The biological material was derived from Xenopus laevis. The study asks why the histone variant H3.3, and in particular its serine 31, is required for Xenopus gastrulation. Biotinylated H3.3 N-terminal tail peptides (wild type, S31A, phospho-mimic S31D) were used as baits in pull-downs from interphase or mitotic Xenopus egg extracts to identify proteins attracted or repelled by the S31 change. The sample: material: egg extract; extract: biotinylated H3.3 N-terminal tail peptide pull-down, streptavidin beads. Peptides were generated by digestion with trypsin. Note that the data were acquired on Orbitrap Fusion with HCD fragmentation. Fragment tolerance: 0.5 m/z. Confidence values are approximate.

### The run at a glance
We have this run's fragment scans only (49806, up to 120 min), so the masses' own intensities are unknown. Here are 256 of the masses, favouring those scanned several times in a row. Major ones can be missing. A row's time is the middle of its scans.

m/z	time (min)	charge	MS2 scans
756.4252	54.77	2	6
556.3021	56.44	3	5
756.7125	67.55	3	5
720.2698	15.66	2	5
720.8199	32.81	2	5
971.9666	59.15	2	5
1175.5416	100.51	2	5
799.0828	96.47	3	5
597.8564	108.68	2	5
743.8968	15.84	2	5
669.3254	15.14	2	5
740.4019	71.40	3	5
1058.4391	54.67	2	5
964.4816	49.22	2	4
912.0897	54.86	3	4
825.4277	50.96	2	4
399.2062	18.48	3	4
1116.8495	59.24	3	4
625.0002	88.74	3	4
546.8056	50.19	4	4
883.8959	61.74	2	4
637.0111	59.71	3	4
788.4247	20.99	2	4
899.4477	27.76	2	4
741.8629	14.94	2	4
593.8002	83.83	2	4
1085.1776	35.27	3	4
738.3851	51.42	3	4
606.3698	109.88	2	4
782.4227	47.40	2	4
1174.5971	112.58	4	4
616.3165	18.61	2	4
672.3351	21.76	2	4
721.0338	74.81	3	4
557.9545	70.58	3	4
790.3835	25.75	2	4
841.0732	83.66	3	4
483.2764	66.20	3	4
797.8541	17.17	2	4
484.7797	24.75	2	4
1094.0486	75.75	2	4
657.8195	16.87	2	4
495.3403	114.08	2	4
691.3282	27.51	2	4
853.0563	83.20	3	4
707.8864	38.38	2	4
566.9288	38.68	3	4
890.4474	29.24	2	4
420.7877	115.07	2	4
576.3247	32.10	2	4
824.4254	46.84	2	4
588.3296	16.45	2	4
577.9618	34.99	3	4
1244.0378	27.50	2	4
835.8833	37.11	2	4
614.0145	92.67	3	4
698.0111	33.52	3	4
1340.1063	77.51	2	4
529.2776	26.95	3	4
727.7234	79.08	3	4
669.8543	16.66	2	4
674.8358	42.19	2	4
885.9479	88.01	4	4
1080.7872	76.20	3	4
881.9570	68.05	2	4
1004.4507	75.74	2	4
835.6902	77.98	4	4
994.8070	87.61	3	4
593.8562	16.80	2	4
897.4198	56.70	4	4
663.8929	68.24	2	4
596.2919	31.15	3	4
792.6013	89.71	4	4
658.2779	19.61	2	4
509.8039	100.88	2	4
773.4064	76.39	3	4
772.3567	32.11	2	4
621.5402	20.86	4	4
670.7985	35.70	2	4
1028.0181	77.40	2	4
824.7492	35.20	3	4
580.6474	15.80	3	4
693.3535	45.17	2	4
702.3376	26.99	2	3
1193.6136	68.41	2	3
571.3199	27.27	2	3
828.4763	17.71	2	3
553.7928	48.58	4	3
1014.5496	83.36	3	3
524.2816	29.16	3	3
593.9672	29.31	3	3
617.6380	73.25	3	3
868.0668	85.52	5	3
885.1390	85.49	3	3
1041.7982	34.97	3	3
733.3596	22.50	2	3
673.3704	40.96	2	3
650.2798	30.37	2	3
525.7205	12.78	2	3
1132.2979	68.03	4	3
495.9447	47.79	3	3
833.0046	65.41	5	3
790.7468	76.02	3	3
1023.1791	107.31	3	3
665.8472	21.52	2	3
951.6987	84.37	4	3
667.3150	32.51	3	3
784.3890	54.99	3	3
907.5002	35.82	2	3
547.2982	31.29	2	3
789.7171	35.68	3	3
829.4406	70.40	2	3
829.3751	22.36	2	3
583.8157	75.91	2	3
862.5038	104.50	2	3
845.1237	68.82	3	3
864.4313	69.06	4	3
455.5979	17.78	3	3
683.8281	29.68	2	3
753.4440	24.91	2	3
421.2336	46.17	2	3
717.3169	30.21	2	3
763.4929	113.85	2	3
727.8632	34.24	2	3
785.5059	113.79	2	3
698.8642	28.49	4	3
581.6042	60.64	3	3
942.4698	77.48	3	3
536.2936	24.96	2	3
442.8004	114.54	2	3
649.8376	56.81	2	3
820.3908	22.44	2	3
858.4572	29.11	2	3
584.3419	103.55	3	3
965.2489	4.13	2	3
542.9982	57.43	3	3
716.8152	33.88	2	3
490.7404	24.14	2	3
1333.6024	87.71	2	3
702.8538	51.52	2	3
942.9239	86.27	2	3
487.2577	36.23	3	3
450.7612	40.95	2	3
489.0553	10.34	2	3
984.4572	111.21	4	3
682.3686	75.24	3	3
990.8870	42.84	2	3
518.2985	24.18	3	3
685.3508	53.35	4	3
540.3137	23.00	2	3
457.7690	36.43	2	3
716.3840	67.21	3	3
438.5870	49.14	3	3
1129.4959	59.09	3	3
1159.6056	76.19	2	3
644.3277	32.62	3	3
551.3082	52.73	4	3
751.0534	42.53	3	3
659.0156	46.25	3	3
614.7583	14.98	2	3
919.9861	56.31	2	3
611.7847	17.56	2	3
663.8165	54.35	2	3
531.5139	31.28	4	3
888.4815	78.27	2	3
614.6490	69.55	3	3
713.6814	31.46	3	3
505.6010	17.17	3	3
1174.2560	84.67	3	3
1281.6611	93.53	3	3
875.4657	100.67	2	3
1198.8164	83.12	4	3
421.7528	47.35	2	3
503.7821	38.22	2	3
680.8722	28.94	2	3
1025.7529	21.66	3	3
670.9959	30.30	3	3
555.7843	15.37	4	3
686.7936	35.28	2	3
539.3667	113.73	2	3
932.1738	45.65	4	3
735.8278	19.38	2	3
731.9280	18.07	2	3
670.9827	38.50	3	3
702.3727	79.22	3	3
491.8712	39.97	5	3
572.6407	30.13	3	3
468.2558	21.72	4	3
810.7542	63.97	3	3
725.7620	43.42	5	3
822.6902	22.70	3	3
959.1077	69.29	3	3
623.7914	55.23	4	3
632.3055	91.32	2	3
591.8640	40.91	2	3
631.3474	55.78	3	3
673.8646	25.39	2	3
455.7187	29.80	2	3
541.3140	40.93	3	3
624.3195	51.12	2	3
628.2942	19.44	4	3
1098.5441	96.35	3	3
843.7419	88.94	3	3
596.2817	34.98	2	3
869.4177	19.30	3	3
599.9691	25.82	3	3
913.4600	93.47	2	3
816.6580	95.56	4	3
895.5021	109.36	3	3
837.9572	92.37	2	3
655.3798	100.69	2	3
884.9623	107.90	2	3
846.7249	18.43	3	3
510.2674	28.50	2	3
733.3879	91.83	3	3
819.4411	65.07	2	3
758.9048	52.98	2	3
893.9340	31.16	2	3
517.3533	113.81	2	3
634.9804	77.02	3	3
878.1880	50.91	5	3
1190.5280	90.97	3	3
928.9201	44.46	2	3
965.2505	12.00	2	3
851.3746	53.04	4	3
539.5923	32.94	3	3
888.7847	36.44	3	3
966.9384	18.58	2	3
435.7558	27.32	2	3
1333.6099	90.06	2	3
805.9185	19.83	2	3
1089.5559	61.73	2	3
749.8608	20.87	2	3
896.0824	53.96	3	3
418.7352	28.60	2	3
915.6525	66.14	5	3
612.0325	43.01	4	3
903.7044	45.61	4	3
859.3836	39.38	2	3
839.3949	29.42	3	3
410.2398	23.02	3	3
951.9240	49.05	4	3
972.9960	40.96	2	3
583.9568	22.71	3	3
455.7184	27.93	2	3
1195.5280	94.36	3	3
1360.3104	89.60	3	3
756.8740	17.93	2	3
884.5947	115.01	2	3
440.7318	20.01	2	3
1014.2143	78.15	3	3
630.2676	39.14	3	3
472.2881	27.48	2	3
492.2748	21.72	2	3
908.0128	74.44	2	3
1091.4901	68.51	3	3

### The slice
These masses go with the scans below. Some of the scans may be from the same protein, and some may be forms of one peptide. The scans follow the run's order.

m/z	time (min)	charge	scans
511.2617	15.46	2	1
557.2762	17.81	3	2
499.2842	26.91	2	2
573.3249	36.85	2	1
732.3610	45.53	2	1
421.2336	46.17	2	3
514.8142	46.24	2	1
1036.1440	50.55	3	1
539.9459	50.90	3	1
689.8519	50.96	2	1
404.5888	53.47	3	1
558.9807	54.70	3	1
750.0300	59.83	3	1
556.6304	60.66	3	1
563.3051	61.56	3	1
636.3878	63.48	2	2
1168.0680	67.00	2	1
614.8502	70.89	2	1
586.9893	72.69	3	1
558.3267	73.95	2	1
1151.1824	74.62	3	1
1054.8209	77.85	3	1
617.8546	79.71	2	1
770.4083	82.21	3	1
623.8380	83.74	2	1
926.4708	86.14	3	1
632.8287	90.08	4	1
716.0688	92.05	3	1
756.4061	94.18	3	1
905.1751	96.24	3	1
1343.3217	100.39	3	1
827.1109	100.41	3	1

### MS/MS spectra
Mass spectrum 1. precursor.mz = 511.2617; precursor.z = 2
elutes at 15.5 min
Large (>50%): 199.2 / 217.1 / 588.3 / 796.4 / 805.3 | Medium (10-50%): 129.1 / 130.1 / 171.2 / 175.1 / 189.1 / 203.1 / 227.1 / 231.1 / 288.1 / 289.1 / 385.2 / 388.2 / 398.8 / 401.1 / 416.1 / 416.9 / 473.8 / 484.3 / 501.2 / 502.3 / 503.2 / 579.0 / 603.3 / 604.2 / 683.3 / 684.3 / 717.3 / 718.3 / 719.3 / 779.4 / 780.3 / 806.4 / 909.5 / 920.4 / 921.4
Labelled peaks:
* 175.1 = y1 +R
* 288.1 = y2 +I
* 603.3 = y5 +TTL
* 718.3 = y6 +D
* 805.3 = y7 +S
* 920.4 = y8 +D
* 217.1 = b2 +TD
* 484.3 = y4-18
* 189.1 = a2
* 401.1 = b4-18 or y3
* 604.2 = y5 iso1
* 719.3 = y6 iso1
* 806.4 = y7 iso1
* 921.4 = y8 iso1
Interpretation: TDSDTTLIR
Probability: 99%
Also possible: nothing close

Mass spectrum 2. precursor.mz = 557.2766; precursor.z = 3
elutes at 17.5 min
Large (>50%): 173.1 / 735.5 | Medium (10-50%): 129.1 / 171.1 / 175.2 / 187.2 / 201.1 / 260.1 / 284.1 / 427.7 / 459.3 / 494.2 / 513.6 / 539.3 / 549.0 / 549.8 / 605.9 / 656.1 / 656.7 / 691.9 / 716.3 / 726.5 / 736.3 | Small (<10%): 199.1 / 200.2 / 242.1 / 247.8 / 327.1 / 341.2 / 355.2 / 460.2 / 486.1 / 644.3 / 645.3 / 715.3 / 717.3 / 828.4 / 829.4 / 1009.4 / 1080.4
Labelled peaks:
* 175.2 = y1 +R
* 494.2 = y3 +YR
* 247.8 = y3(2+)
* 427.7 = y7(2+)
* 513.6 = y9(2+) +GD
* 549.0 = y10(2+) +A
* 605.9 = y11(2+) +I
* 656.1 = y12(2+) +T
* 691.9 = y13(2+) +A
* 735.5 = y14(2+) +S
* 201.1 = b2 +SL
* 644.3 = b7
* 459.3 = b10(2+) +GDT
* 1009.4 = y9-17
* 1080.4 = y10-17
* 726.5 = y14-18(2+)
* 341.2 = b4-18
* 173.1 = a2
* 260.1 = a3
Interpretation: SLSATIAGDTSGDYRR
Probability: 99%
Also possible: nothing close

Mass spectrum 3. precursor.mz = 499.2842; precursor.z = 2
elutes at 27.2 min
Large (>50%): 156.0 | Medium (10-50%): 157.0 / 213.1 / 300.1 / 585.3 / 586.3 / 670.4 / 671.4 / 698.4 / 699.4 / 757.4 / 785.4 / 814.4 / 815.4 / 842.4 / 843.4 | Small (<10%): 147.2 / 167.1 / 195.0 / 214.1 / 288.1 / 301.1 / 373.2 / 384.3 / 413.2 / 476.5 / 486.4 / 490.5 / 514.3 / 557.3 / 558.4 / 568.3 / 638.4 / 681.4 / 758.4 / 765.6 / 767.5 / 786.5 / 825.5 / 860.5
Labelled peaks:
* 156.0 = y1 +H
* 213.1 = y2 +G
* 300.1 = y3 +S
* 413.2 = y4 +I
* 288.1 = b2 +RM
* 514.3 = b4 +LL
* 585.3 = b5 +A
* 698.4 = b6 +I
* 785.4 = b7 +S
* 842.4 = b8 +G
* 195.0 = y2-18
* 568.3 = b5-17
* 681.4 = b6-17
* 767.5 = b7-18
* 825.5 = b8-17
* 373.2 = a3
* 557.3 = a5
* 670.4 = a6
* 757.4 = a7
* 814.4 = a8
* 490.5 = parent-18(2+)
* 586.3 = b5 iso1
* 786.5 = b7 iso1
Interpretation: RMLLAISGH
Probability: 99%
Also possible: nothing close

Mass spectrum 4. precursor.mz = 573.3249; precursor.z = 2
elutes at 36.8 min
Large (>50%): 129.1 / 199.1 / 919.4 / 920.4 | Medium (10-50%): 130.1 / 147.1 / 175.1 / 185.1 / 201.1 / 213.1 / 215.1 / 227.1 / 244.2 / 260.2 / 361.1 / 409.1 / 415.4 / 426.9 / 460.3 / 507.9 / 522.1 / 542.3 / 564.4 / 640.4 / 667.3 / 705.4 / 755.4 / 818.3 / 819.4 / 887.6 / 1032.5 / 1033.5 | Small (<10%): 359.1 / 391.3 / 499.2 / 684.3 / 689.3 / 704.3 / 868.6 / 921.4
Labelled peaks:
* 147.1 = y1 +K
* 260.2 = y2 +I
* 361.1 = y3 +T
* 460.3 = y4 +V
* 704.3 = y6 +DE
* 818.3 = y7 +N
* 919.4 = y8 +T
* 1032.5 = y9 +L
* 227.1 = b2 +LL
* 129.1 = y1-18
* 507.9 = y9-18(2+)
* 199.1 = a2
* 564.4 = parent-18(2+)
* 819.4 = y7 iso1
* 920.4 = y8 iso1
* 1033.5 = y9 iso1
Interpretation: LLTNDEVTIK
Probability: 99%
Also possible: nothing close

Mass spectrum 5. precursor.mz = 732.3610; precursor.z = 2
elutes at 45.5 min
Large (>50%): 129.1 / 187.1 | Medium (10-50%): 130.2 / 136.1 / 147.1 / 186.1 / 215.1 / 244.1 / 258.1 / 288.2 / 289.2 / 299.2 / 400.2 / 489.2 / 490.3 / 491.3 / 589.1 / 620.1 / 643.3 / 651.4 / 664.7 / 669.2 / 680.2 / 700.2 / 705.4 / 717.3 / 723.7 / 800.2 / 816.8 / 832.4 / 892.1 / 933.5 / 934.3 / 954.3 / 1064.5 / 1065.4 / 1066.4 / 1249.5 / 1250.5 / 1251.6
Labelled peaks:
* 288.2 = y2 +LR
* 490.3 = y4 +SD
* 717.3 = y6 +QV
* 832.4 = y7 +D
* 933.5 = y8 +T
* 1064.5 = y9 +M
* 1249.5 = y11 +GQ
* 215.1 = b2 +TL
* 400.2 = b4 +GQ
* 187.1 = a2
* 244.1 = a3
* 934.3 = y8 iso1
* 1065.4 = y9 iso1
* 1250.5 = y11 iso1
Interpretation: TLGQMTDQVSDLR
Probability: 99%
Also possible: nothing close

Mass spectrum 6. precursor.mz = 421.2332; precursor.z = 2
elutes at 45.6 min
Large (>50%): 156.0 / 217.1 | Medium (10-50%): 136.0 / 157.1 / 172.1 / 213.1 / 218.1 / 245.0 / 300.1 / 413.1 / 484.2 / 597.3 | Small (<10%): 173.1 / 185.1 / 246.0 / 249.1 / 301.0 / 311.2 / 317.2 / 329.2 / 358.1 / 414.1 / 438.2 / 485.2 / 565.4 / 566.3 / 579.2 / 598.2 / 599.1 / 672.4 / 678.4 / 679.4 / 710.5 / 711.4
Against scan 3, this peptide measures about 156.10 Da lighter. The peaks in common include that scan's y1, y2, y3 and y4. Moved by the same mass: scan 3's b4 to 358.1 (b3 here).
Labelled peaks:
* 156.0 = y1 +H
* 213.1 = y2 +G
* 300.1 = y3 +S
* 413.1 = y4 +I
* 484.2 = y5 +A
* 597.3 = y6 +L
* 710.5 = y7 +L
* 245.0 = b2 +ML
* 358.1 = b3 +L
* 579.2 = y6-18
* 217.1 = a2
* 414.1 = y4 iso1
* 485.2 = y5 iso1
Interpretation: MLLAISGH
Probability: 99%
Also possible: nothing close

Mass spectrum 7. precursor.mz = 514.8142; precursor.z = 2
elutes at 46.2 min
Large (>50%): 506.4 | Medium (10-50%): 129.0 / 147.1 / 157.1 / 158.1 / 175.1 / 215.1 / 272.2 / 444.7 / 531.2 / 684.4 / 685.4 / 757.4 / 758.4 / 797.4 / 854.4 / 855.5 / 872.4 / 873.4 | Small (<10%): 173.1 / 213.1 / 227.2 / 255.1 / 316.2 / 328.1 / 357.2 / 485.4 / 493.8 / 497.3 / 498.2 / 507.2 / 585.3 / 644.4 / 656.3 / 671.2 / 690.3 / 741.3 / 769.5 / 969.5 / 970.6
Labelled peaks:
* 175.1 = y1 +R
* 531.2 = y5
* 644.4 = y6 +L
* 757.4 = y7 +L
* 872.4 = y8 +D
* 272.2 = b2 +RD
* 585.3 = b5 +LLS
* 684.4 = b6 +V
* 797.4 = b7 +I
* 854.4 = b8 +G
* 157.1 = y1-18
* 215.1 = y2-17
* 328.1 = y3-17
* 255.1 = b2-17
* 129.0 = a1
* 357.2 = a3
* 656.3 = a6
* 769.5 = a7
* 685.4 = b6 iso1
* 758.4 = y7 iso1
* 873.4 = y8 iso1
Interpretation: RDLLSVIGR
Probability: 99%
Also possible: nothing close

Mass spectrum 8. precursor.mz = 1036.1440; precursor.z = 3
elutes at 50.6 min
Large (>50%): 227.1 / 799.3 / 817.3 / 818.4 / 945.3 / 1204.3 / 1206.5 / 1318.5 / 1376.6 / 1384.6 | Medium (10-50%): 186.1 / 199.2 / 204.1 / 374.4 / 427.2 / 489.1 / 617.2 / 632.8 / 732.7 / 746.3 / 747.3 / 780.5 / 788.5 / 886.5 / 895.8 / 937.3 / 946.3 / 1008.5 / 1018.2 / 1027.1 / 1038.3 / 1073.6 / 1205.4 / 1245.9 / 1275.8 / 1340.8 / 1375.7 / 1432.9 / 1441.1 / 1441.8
Labelled peaks:
* 374.4 = y3 +AQR
* 489.1 = y4 +D
* 617.2 = y5 +Q
* 746.3 = y6 +E
* 817.3 = y7 +A
* 945.3 = y8 +Q
* 1073.6 = y9 +Q
* 1204.3 = y10 +M
* 1318.5 = y11 +N
* 1340.8 = y23(2+)
* 1441.1 = y25(2+) +IS
* 227.1 = b2 +LL
* 427.2 = b4 +IS
* 788.5 = b14(2+)
* 1245.9 = b22(2+)
* 1008.5 = b18-18(2+)
* 199.2 = a2
* 818.4 = y7 iso1
* 946.3 = y8 iso1
* 1205.4 = y10 iso1
Interpretation: LLISMCQGNRDESQNVNMQQAEQDAQR
Probability: 90%
Also possible: nothing close

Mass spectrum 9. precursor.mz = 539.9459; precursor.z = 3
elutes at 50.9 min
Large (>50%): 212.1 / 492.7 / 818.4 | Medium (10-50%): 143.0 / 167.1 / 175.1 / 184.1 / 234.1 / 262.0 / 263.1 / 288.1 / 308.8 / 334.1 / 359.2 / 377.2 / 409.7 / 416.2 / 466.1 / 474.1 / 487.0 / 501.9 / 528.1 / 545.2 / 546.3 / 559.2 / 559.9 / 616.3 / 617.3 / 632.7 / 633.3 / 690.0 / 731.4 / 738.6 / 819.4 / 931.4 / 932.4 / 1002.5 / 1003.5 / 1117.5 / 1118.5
Labelled peaks:
* 175.1 = y1 +R
* 288.1 = y2 +L
* 416.2 = y3 +K
* 545.2 = y4 +E
* 616.3 = y5 +A
* 731.4 = y6 +D
* 818.4 = y7 +S
* 409.7 = y7(2+)
* 931.4 = y8 +L
* 466.1 = y8(2+)
* 1117.5 = y10 +DA
* 559.2 = y10(2+)
* 632.7 = y11(2+) +F
* 690.0 = y12(2+) +N
* 738.6 = y13(2+) +P
* 143.0 = b2 +AA
* 212.1 = a3
* 308.8 = y5(2+) or b6(2+)
* 501.9 = y9(2+) or b10(2+)
* 1002.5 = y9 or b10
* 546.3 = y4 iso1
* 617.3 = y5 iso1
* 819.4 = y7 iso1
* 932.4 = y8 iso1
* 1118.5 = y10 iso1
Interpretation: AAPNFDALSDAEKLR
Probability: 99%
Also possible: nothing close

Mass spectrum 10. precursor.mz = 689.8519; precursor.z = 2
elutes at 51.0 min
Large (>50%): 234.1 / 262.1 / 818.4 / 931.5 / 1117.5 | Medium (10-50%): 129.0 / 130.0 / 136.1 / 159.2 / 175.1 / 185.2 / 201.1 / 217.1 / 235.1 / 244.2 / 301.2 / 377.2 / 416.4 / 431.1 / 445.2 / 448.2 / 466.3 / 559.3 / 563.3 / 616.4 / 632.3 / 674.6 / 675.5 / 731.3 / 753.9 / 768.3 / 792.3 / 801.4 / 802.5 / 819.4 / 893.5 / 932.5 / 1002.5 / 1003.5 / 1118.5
Relative to scan 9, the neutral mass is about 239.13 Da lighter. Recurring here: that scan's y3, y5, y6, y7, y8, y8(2+), y10 and y10(2+).
Labelled peaks:
* 175.1 = y1 +R
* 416.4 = y3 +KL
* 616.4 = y5 +AE
* 731.3 = y6 +D
* 818.4 = y7 +S
* 931.5 = y8 +L
* 466.3 = y8(2+)
* 1002.5 = y9 +A
* 1117.5 = y10 +D
* 559.3 = y10(2+)
* 262.1 = b2 +NF
* 377.2 = b3 +D
* 448.2 = b4 +A
* 801.4 = y7-17
* 244.2 = b2-18
* 431.1 = b4-17
* 234.1 = a2
* 819.4 = y7 iso1
* 932.5 = y8 iso1
* 1003.5 = y9 iso1
* 1118.5 = y10 iso1
Interpretation: NFDALSDAEKLR
Probability: 99%
Also possible: nothing close

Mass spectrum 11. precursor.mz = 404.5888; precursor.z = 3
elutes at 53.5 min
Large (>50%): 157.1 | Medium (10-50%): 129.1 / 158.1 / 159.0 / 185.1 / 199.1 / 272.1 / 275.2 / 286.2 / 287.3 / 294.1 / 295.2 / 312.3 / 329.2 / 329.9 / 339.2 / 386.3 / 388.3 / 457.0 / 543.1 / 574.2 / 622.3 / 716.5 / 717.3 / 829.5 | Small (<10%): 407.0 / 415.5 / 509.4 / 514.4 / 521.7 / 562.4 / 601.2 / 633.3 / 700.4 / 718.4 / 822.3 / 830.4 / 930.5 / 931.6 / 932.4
Labelled peaks:
* 275.2 = y2 +KK
* 388.3 = y3 +I
* 574.2 = y4 +W
* 716.5 = y6 +AA
* 829.5 = y7 +I
* 415.5 = y7(2+)
* 930.5 = y8 +T
* 514.4 = y9(2+) +P
* 185.1 = b2 +AI
* 129.1 = y1-18
* 157.1 = a2
* 159.0 = W immonium
* 830.4 = y7 iso1
Interpretation: AIPTIAAWIKK
Probability: 99%
Also possible: nothing close

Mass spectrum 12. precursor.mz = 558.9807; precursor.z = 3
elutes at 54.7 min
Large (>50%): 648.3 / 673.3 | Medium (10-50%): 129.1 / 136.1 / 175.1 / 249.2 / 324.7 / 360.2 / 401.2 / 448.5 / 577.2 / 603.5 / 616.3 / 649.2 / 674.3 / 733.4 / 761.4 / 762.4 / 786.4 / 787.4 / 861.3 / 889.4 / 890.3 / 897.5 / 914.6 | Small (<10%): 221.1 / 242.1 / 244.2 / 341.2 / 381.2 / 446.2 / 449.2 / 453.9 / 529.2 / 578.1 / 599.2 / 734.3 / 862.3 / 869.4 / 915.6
Labelled peaks:
* 175.1 = y1 +R
* 401.2 = y3 +LL
* 529.2 = y4 +Q
* 616.3 = y5 +S
* 673.3 = y6 +G
* 786.4 = y7 +L
* 914.6 = y8 +Q
* 577.2 = b4
* 648.3 = b5 +A
* 324.7 = b5(2+)
* 761.4 = b6 +L
* 381.2 = b6(2+)
* 889.4 = b7 +Q
* 897.5 = y8-17
* 129.1 = a1
* 733.4 = a6
* 136.1 = Y immonium
* 578.1 = b4 iso1
* 649.2 = b5 iso1
* 674.3 = y6 iso1
* 762.4 = b6 iso1
* 787.4 = y7 iso1
* 890.3 = b7 iso1
* 915.6 = y8 iso1
Interpretation: RYQEALQLGSQLLR
Probability: 99%
Also possible: nothing close

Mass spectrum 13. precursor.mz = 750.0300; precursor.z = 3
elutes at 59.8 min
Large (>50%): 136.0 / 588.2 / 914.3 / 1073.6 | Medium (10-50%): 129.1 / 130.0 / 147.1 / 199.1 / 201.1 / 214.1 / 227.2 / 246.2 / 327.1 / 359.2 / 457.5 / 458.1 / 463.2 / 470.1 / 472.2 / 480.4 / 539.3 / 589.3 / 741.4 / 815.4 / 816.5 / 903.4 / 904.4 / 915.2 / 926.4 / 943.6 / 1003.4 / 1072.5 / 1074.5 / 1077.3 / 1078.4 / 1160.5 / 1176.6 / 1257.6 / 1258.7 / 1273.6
Labelled peaks:
* 147.1 = y1 +K
* 246.2 = y2 +V
* 359.2 = y3 +I
* 472.2 = y4 +L
* 815.4 = y7 +DDI
* 943.6 = y8 +Q
* 1072.5 = y9 +E
* 1003.4 = y17(2+)
* 588.2 = b5
* 914.3 = b8 +PND
* 457.5 = b8(2+)
* 1077.3 = b9 +Y
* 539.3 = b9(2+)
* 1176.6 = b10 +V
* 129.1 = y1-18
* 926.4 = y8-17
* 136.0 = Y immonium
* 589.3 = b5 iso1
* 816.5 = y7 iso1
* 915.2 = b8 iso1
* 1078.4 = b9 iso1
Interpretation: SRDNDPNDYVEQDDILIVK
Probability: 99%
Also possible: nothing close

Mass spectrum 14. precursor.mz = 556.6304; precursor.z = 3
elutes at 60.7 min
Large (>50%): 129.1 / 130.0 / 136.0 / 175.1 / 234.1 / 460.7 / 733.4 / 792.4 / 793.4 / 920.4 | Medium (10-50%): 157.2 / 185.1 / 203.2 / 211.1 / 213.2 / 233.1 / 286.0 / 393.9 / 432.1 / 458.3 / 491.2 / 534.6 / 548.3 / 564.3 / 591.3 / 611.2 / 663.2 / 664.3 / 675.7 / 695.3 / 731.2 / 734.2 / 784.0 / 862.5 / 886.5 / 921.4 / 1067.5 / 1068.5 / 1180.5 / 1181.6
Labelled peaks:
* 175.1 = y1 +R
* 663.2 = y6
* 792.4 = y7 +E
* 920.4 = y8 +K
* 460.7 = y8(2+)
* 1067.5 = y9 +F
* 534.6 = y9(2+)
* 1180.5 = y10 +L
* 591.3 = y10(2+)
* 432.1 = y11(3+) +I
* 675.7 = y12(2+) +G
* 733.4 = y13(2+) +D
* 784.0 = y14(2+) +T
* 203.2 = b2 +TT
* 157.2 = y1-18
* 185.1 = b2-18
* 921.4 = y8 iso1
* 1068.5 = y9 iso1
Interpretation: TTDGILFKEGGNLFR
Probability: 99%
Also possible: nothing close

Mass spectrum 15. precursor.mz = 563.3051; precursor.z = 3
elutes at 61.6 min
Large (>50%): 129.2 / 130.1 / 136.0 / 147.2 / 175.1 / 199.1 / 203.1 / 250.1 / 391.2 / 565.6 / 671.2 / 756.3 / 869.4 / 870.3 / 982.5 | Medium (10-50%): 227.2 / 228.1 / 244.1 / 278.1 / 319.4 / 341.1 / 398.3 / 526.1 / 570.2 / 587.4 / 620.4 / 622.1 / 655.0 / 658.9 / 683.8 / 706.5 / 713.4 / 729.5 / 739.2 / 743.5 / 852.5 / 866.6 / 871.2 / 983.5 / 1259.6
Labelled peaks:
* 147.2 = y1 +K
* 398.3 = y3 +HN
* 526.1 = y4 +Q
* 756.3 = y6 +TE
* 869.4 = y7 +L
* 982.5 = y8 +I
* 1259.6 = y10 +NY
* 743.5 = y12(2+) +LL
* 203.1 = b2 +TT
* 706.5 = b6
* 739.2 = y6-17
* 175.1 = a2
* 136.0 = Y immonium
* 870.3 = y7 iso1
* 983.5 = y8 iso1
Interpretation: TTLLNYILTEQHNK
Probability: 99%
Also possible: nothing close

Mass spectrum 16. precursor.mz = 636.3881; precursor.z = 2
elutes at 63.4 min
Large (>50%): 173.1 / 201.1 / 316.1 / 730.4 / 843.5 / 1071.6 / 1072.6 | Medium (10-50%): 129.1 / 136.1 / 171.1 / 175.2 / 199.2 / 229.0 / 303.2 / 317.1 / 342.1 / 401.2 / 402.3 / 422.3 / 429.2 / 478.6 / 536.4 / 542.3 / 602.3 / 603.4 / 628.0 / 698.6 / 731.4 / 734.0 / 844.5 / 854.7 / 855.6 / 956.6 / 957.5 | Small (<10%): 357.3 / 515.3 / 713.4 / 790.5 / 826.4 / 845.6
Labelled peaks:
* 175.2 = y1 +R
* 303.2 = y2 +K
* 515.3 = y4 +IV
* 602.3 = y5 +S
* 730.4 = y6 +Q
* 843.5 = y7 +L
* 422.3 = y7(2+)
* 956.6 = y8 +I
* 1071.6 = y9 +D
* 536.4 = y9(2+)
* 201.1 = b2 +SI
* 316.1 = b3 +D
* 429.2 = b4 +I
* 542.3 = b5 +L
* 713.4 = y6-17
* 826.4 = y7-17
* 173.1 = a2
* 401.2 = a4
* 603.4 = y5 iso1
* 731.4 = y6 iso1
* 844.5 = y7 iso1
* 957.5 = y8 iso1
Interpretation: SIDILQSIVKR
Probability: 99%
Also possible: nothing close

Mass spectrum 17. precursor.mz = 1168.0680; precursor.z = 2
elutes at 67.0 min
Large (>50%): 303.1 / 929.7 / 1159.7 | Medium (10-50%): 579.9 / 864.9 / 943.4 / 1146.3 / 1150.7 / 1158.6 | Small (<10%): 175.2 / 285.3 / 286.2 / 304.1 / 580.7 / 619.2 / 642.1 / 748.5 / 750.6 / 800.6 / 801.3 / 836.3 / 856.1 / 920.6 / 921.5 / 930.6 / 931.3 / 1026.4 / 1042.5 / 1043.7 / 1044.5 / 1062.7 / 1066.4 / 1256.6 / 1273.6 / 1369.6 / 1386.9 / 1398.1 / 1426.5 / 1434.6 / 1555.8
Labelled peaks:
* 175.2 = y1 +R
* 303.1 = y2 +Q
* 619.2 = y5 +SND
* 1158.6 = y10
* 579.9 = y10(2+)
* 1273.6 = y11 +D
* 750.6 = y13(2+) +II
* 864.9 = y15(2+) +QT
* 929.7 = y16(2+) +E
* 836.3 = b8
* 1062.7 = b10 +II
* 285.3 = y2-18
* 286.2 = y2-17
* 943.4 = y8-17
* 1042.5 = y9-17
* 1256.6 = y11-17
* 1369.6 = y12-17
* 856.1 = y15-18(2+)
* 920.6 = y16-18(2+)
Interpretation: GFGTDEQTIIDVVANRSNDQR
Probability: 99%
Also possible: nothing close

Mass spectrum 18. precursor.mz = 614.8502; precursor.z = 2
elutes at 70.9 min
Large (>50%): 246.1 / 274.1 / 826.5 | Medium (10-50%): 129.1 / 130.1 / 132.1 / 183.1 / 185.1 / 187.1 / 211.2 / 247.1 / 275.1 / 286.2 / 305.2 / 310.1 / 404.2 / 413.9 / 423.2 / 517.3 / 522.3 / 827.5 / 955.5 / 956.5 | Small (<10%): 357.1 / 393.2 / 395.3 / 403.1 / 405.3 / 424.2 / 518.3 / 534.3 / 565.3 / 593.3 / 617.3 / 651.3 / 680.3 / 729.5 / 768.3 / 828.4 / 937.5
Labelled peaks:
* 305.2 = y3 +ASK
* 404.2 = y4 +V
* 517.3 = y5 +I
* 729.5 = y7 +LV
* 826.5 = y8 +P
* 413.9 = y8(2+)
* 955.5 = y9 +E
* 274.1 = b2 +SW
* 403.1 = b3 +E
* 129.1 = y1-18
* 130.1 = y1-17
* 937.5 = y9-18
* 246.1 = a2
* 405.3 = y4 iso1
* 518.3 = y5 iso1
* 827.5 = y8 iso1
* 956.5 = y9 iso1
Interpretation: SWEPLVIVASK
Probability: 99%
Also possible: nothing close

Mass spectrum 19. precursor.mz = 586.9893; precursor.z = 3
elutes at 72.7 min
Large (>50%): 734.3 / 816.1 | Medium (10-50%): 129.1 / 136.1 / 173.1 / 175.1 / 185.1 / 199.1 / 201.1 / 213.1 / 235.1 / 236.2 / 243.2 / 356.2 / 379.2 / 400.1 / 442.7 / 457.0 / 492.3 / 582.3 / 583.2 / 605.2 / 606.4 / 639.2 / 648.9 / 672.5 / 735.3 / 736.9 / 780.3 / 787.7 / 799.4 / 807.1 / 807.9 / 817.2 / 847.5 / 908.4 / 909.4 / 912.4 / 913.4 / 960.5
Labelled peaks:
* 175.1 = y1 +R
* 379.2 = y3 +CT
* 492.3 = y4 +L
* 605.2 = y5 +I
* 734.3 = y6 +E
* 847.5 = y7 +I
* 960.5 = y8 +L
* 736.9 = y12(2+)
* 787.7 = y13(2+) +T
* 816.1 = y14(2+) +G
* 129.1 = b2 +GA
* 799.4 = b8
* 912.4 = b9 +L
* 457.0 = b9(2+)
* 400.1 = b8(2+) or y10-18(3+)
* 606.4 = y5 iso1
* 735.3 = y6 iso1
* 913.4 = b9 iso1
Interpretation: GAGTQERVLIEILCTR
Probability: 99%
Also possible: nothing close

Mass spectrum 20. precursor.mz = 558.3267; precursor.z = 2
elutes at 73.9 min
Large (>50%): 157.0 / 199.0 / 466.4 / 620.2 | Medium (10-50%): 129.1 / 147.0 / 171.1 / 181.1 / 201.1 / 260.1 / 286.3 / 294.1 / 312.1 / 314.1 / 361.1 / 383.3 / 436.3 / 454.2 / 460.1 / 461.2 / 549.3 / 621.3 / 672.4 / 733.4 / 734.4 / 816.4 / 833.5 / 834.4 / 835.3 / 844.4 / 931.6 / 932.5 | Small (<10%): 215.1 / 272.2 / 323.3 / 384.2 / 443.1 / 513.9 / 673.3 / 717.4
Relative to scan 11, this peptide measures about 96.11 Da lighter. Moved by the same mass, divided by the ion's charge: that scan's y6 to 620.2 (y5 here), y7 to 733.4 (y6 here), y8 to 834.4 (y7 here), y9(2+) to 466.4 (y8(2+) here).
Labelled peaks:
* 147.0 = y1 +K
* 260.1 = y2 +I
* 620.2 = y5 +AAW[Dioxidation]
* 733.4 = y6 +I
* 834.4 = y7 +T
* 931.6 = y8 +P
* 466.4 = y8(2+)
* 383.3 = b4
* 129.1 = y1-18
* 460.1 = y3-18
* 461.2 = y3-17
* 816.4 = y7-18
* 513.9 = y9-18(2+)
* 157.0 = a2
* 384.2 = b4 iso1
* 621.3 = y5 iso1
* 734.4 = y6 iso1
* 835.3 = y7 iso1
* 932.5 = y8 iso1
Interpretation: AIPTIAAW[Dioxidation]IK
Probability: 90%
Also possible: nothing close

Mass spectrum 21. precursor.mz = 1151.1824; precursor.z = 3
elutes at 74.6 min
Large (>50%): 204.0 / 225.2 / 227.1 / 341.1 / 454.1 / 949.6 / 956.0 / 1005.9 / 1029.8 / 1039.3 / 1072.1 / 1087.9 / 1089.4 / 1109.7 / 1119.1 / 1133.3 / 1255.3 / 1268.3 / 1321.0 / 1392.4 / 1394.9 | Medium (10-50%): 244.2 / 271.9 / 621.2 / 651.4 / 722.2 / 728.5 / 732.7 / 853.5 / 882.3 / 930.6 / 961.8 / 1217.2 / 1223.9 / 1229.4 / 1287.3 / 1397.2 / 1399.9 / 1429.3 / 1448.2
Labelled peaks: none
Interpretation: no confident match

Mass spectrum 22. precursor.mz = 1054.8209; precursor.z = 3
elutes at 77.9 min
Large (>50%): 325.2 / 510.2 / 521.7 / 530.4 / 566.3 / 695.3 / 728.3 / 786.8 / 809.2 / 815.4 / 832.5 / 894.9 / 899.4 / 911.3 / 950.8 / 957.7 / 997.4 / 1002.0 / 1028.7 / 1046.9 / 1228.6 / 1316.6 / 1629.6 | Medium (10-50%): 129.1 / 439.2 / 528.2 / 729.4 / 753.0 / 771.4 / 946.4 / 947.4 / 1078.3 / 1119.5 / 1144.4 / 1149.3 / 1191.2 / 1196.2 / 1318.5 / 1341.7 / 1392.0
Labelled peaks:
* 695.3 = y5
* 809.2 = y6 +N
* 997.4 = y8 +ST
* 1316.6 = y11 +SMT
* 1629.6 = y14 +GQQ
* 815.4 = y14(2+)
* 950.8 = y17(2+) +ASL
* 1144.4 = y21(2+)
* 1318.5 = y24(2+) +AYD
* 1078.3 = b10
* 1149.3 = b11 +A
* 786.8 = y13(2+) or b16-18(2+)
Interpretation: QQQAAAYDTTALASLGQQSMTSTNPMYER
Probability: 90%
Also possible: nothing close

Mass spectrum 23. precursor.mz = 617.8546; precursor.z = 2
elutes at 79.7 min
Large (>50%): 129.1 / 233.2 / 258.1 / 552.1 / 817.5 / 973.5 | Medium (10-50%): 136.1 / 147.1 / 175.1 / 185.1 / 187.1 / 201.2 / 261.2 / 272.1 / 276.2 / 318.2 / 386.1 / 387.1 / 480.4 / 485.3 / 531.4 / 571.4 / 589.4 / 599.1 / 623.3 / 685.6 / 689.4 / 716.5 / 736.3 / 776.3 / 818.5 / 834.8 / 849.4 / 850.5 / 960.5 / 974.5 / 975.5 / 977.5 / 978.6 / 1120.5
Labelled peaks:
* 147.1 = y1 +K
* 276.2 = y2 +E
* 552.1 = y4 +YL
* 623.3 = y5 +A
* 736.3 = y6 +L
* 849.4 = y7 +L
* 977.5 = y8 +Q
* 258.1 = b3 +SGI
* 386.1 = b4 +Q
* 129.1 = y1-18
* 960.5 = y8-17
* 480.4 = y8-18(2+)
* 136.1 = Y immonium
Interpretation: SGIQLLAYLEK
Probability: 99%
Also possible: nothing close

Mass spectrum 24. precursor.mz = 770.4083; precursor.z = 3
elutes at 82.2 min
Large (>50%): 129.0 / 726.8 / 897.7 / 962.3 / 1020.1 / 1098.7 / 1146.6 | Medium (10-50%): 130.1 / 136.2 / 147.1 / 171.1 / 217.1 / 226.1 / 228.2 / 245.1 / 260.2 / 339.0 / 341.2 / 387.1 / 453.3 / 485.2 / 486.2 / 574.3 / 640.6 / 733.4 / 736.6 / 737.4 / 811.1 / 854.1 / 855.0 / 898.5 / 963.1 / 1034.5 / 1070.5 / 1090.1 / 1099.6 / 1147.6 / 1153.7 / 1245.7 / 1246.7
Labelled peaks:
* 147.1 = y1 +K
* 260.2 = y2 +L
* 485.2 = y4 +PQ
* 1146.6 = y10
* 574.3 = y10(2+)
* 1245.7 = y11 +V
* 737.4 = y13(2+) +NL
* 854.1 = y15(2+) +SF
* 897.7 = y16(2+) +S
* 1070.5 = y19(2+) +TDE
* 1098.7 = y20(2+) +G
* 171.1 = b2 +LG
* 387.1 = b4 +TD
* 129.0 = y1-18
* 962.3 = y8 or y17(2+)
* 1147.6 = y10 iso1
Interpretation: LGTDESSFNLVLASRSFPQLK
Probability: 99%
Also possible: nothing close

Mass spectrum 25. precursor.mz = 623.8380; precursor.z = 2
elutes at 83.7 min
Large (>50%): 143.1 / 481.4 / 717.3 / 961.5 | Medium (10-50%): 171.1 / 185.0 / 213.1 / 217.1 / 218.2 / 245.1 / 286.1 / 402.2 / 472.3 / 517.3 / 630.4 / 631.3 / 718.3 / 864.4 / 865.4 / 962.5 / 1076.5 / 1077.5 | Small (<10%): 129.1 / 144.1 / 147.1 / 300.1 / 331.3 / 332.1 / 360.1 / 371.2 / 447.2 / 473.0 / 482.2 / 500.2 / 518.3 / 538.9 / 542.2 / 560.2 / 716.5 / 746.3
Labelled peaks:
* 147.1 = y1 +K
* 331.3 = y3 +LA
* 402.2 = y4 +A
* 517.3 = y5 +D
* 630.4 = y6 +L
* 717.3 = y7 +S
* 864.4 = y8 +F
* 961.5 = y9 +P
* 481.4 = y9(2+)
* 1076.5 = y10 +D
* 538.9 = y10(2+)
* 171.1 = b2 +GI
* 286.1 = b3 +D
* 129.1 = y1-18
* 500.2 = y5-17
* 472.3 = y9-18(2+)
* 143.1 = a2
* 518.3 = y5 iso1
* 718.3 = y7 iso1
* 865.4 = y8 iso1
* 962.5 = y9 iso1
Interpretation: GIDPFSLDALAK
Probability: 99%
Also possible: nothing close

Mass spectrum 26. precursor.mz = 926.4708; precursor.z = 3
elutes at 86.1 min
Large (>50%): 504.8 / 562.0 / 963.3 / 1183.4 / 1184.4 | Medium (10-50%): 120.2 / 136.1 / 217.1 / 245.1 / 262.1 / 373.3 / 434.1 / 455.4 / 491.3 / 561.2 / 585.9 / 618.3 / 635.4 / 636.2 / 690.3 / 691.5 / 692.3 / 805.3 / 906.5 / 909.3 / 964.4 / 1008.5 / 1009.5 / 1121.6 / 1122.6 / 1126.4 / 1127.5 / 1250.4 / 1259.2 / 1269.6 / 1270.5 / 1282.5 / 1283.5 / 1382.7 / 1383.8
Labelled peaks:
* 434.1 = y4
* 690.3 = y6 +QQ
* 805.3 = y7 +D
* 906.5 = y8 +T
* 963.3 = y9 +G
* 1126.4 = y10 +Y
* 1183.4 = y11 +G
* 1282.5 = y12 +V
* 262.1 = b2 +FN
* 585.9 = b10(2+)
* 1269.6 = b11 +V
* 635.4 = b11(2+)
* 1382.7 = b12 +L
* 692.3 = b12(2+)
* 245.1 = b2-17
* 136.1 = Y immonium
* 964.4 = y9 iso1
* 1283.5 = y12 iso1
* 1383.8 = b12 iso1
Interpretation: FNPFQLTNHAVLLVGYGTDQQTGEK
Probability: 99%
Also possible: nothing close

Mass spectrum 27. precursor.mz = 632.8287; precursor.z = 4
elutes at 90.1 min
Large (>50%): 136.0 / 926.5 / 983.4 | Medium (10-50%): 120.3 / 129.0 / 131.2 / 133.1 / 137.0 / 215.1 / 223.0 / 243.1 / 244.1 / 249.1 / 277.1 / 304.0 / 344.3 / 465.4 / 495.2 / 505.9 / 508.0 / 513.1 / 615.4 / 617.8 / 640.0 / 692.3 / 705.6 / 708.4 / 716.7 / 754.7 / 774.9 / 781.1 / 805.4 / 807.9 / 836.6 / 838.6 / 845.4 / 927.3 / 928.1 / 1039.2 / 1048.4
Labelled peaks:
* 692.3 = y6
* 805.4 = y7 +L
* 716.7 = y12(2+)
* 781.1 = y13(2+) +E
* 845.4 = y14(2+) +Q
* 926.5 = y15(2+) +Y
* 983.4 = y16(2+) +I
* 129.0 = y1-18
* 344.3 = y3-18
* 304.0 = b3-18
* 131.2 = a2
* 136.0 = Y immonium
Interpretation: ASYLEIYQEEIRDLLSKDQSK
Probability: 90%
Also possible: nothing close

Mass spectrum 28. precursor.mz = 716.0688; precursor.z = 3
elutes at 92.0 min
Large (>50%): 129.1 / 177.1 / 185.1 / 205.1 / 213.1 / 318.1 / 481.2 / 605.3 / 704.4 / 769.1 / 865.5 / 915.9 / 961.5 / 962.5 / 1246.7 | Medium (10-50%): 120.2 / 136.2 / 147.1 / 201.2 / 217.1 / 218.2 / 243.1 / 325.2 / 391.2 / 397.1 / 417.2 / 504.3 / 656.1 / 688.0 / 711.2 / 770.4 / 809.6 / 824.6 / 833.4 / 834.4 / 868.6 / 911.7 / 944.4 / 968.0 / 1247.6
Labelled peaks:
* 147.1 = y1 +K
* 218.2 = y2 +A
* 961.5 = y9
* 1246.7 = y12 +GID
* 688.0 = y13(2+) +K
* 865.5 = y16(2+) +LNQ
* 205.1 = b2 +GF
* 318.1 = b3 +I
* 417.2 = b4 +V
* 129.1 = y1-18
* 177.1 = a2
* 120.2 = F immonium
* 962.5 = y9 iso1
* 1247.6 = y12 iso1
Interpretation: GFIVLNQKGIDPFSLDALAK
Probability: 45%
Also possible: GFIVINQKGIDPFSLDALAK, probability 45%

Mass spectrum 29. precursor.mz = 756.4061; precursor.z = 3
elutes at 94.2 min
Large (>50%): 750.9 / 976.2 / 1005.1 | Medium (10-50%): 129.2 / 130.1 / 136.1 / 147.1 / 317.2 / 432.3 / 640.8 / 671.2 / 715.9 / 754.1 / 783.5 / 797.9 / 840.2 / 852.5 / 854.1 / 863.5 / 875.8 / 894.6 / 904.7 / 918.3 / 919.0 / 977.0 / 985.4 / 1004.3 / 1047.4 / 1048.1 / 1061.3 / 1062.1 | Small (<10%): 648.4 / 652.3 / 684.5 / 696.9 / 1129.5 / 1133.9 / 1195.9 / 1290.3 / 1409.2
Labelled peaks:
* 147.1 = y1 +K
* 317.2 = y3 +GL
* 432.3 = y4 +D
* 894.6 = y8
* 684.5 = b6
* 715.9 = b13(2+)
* 854.1 = b15(2+) +YI
* 919.0 = b16(2+) +E
* 976.2 = b17(2+) +D
* 1004.3 = b18(2+) +G
* 1061.3 = b19(2+) +L
* 783.5 = y14-18(2+)
* 129.2 = a1 or y1-18
* 136.1 = Y immonium
Interpretation: RDLLSVIGREFSGYIEDGLK
Probability: 99%
Also possible: nothing close

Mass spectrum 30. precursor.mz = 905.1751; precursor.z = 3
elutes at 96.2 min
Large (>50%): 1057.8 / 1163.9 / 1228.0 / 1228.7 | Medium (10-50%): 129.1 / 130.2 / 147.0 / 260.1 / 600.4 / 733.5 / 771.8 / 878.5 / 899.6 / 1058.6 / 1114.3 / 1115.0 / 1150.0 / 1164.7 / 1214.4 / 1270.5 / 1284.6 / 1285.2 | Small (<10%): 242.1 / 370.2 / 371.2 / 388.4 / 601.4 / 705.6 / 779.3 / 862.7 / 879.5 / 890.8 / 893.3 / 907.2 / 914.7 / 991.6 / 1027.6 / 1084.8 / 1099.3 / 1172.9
Labelled peaks:
* 147.0 = y1 +K
* 260.1 = y2 +I
* 388.4 = y3 +Q
* 600.4 = y5 +LV
* 1099.3 = y19(2+)
* 733.5 = y19(3+)
* 771.8 = y20(3+) +D
* 1214.4 = y21(2+) +D
* 862.7 = y23(3+) +GT
* 129.1 = b2 +GA
* 1057.8 = b20(2+)
* 705.6 = b20(3+)
* 1114.3 = b21(2+) +L
* 1163.9 = b22(2+) +V
* 1228.0 = b23(2+) +Q
* 242.1 = y2-18
* 370.2 = y3-18
* 371.2 = y3-17
* 1027.6 = y9-17
* 899.6 = parent-18(3+)
Interpretation: GAGTDDSTLIRIIVTRSEIDLVQIK
Probability: 90%
Also possible: nothing close

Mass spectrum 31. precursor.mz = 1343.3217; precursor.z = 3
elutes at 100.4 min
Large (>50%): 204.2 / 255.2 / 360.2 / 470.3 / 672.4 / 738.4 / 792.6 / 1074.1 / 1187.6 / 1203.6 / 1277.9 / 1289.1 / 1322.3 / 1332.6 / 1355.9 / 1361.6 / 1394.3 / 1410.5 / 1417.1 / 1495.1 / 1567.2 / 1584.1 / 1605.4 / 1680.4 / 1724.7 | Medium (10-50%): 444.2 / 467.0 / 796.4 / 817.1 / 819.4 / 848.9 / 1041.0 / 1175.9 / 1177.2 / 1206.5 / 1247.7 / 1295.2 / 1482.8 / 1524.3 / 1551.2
Labelled peaks:
* 738.4 = y6
* 792.6 = y14(2+)
* 1277.9 = y23(2+)
* 1355.9 = y25(2+) +GV
* 1605.4 = y30(2+)
* 819.4 = b7
* 1410.5 = b27(2+)
* 1495.1 = b29(2+) +GI
* 672.4 = b6-18
* 1187.6 = b11-18
Interpretation: LQTEFAESGQ[Deamidated]LIGVDLNTGEPMISSEAGIWDNYSVKK
Probability: 20%
Also possible: LQTEFAESGQLIGVDLN[Deamidated]TGEPMISSEAGIWDNYSVKK, probability 20%

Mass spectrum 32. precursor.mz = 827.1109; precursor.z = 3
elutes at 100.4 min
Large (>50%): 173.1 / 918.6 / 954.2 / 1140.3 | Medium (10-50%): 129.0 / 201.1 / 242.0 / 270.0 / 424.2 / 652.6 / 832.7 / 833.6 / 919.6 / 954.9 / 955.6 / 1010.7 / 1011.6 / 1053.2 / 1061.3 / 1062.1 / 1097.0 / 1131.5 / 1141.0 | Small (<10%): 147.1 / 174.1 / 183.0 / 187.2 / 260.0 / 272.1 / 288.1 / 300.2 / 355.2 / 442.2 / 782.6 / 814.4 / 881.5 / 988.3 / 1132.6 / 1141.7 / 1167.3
Compared with scan 2, the neutral mass is about 809.50 Da heavier. The peaks in common include that scan's b2. Shifted by that mass, divided by the ion's charge: scan 2's y3(2+) to 652.6 (y11(2+) here), y7(2+) to 832.7 (y15(2+) here), y9(2+) to 918.6 (y17(2+) here), y10(2+) to 954.2 (y18(2+) here), y11(2+) to 1010.7 (y19(2+) here).
Labelled peaks:
* 147.1 = y1 +Q
* 1141.0 = y10
* 652.6 = y11(2+) +Y
* 832.7 = y15(2+)
* 918.6 = y17(2+) +GD
* 954.2 = y18(2+) +A
* 1010.7 = y19(2+) +I
* 1061.3 = y20(2+) +T
* 1097.0 = y21(2+) +A
* 1140.3 = y22(2+) +S
* 201.1 = b2 +SL
* 288.1 = b3 +S
* 1167.3 = b23(2+)
* 129.0 = y1-18
* 187.2 = y2-17
* 183.0 = b2-18
* 270.0 = b3-18
* 442.2 = b5-18
* 173.1 = a2
* 260.0 = a3
* 1131.5 = y22-18(2+) or y22-17(2+)
Interpretation: SLSATIAGDTSGDYRRLLLAITGQ
Probability: 90%
Also possible: nothing close

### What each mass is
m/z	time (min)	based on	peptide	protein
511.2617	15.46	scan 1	TDSDTTLIR	a variant or close relative of cct6a.L
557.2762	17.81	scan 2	SLSATIAGDTSGDYRR	a variant or close relative of anxa7.L
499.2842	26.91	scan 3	RMLLAISGH	anxa7.L
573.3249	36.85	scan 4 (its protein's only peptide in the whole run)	LLTNDEVTIK	PB1 domain-containing protein (A0A974DIL6) (rests on one peptide)
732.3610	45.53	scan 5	TLGQMTDQVSDLR	vcl.S
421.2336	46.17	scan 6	MLLAISGH	anxa7.L
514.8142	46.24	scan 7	RDLLSVIGR	anxa7.L
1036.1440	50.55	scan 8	LLISMCQGNRDESQNVNMQQAEQDAQR	a variant or close relative of anxa7.L
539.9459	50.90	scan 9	AAPNFDALSDAEKLR	anxa7.L
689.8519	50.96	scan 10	NFDALSDAEKLR	anxa7.L
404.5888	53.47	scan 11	AIPTIAAWIKK	hpgds.S
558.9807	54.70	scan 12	RYQEALQLGSQLLR	psmd11.L
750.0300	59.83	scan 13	SRDNDPNDYVEQDDILIVK	polr2c.S
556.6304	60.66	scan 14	TTDGILFKEGGNLFR	a variant or close relative of cgl.2.S
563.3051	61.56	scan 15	TTLLNYILTEQHNK	CobW C-terminal domain-containing protein (A0A974E0K7)
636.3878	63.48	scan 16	SIDILQSIVKR	psmd11.L
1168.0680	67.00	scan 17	GFGTDEQTIIDVVANRSNDQR	anxa7.L
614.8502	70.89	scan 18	SWEPLVIVASK	a variant or close relative of cgl.2.S
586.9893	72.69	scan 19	GAGTQERVLIEILCTR	anxa7.L
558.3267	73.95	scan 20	AIPTIAAW[Dioxidation]IK	hpgds.S
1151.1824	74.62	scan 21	unassigned	-
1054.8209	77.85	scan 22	QQQAAAYDTTALASLGQQSMTSTNPMYER	rbm14.L
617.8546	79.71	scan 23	SGIQLLAYLEK	a variant or close relative of hpgds.S
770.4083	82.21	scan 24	LGTDESSFNLVLASRSFPQLK	anxa7.L
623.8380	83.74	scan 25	GIDPFSLDALAK	cct6a.L
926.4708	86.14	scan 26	FNPFQLTNHAVLLVGYGTDQQTGEK	ctsc.S
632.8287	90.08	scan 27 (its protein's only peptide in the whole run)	ASYLEIYQEEIRDLLSKDQSK	kif3b.S (rests on one peptide)
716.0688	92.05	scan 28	GFIVLNQKGIDPFSLDALAK (I or L uncertain)	cct6a.L
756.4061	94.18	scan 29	RDLLSVIGREFSGYIEDGLK	anxa7.L
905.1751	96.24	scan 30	GAGTDDSTLIRIIVTRSEIDLVQIK	anxa7.L
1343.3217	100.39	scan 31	LQTEFAESGQ[Deamidated]LIGVDLNTGEPMISSEAGIWDNYSVKK (only a guess)	cct6a.L, if the peptide is right
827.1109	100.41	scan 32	SLSATIAGDTSGDYRRLLLAITGQ	a variant or close relative of anxa7.L

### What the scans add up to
- Scans 1, 25 and 28: 3 peptides of T-complex protein 1 subunit zeta (cct6a.L, A0A1L8HG76) or of its close relatives. Scan 31 may belong here too.
- Scans 2, 3, 6, 7, 8, 9, 10, 17, 19, 24, 29, 30 and 32: 13 peptides of Annexin (anxa7.L, Q6DCF9) or of its close relatives.
- Scans 11, 20 and 23: 3 peptides of glutathione transferase (hpgds.S, Q7SZA7) or of its close relatives.
- Scans 12 and 16: 2 peptides of PCI domain-containing protein (psmd11.L, A0A974BWF1). These scans cover residues 23-33 and 142-155 of its 422 residues.
- Scans 14 and 18: 2 peptides of Cortical granule lectin (cgl.2.S, Q91719) or of its close relatives.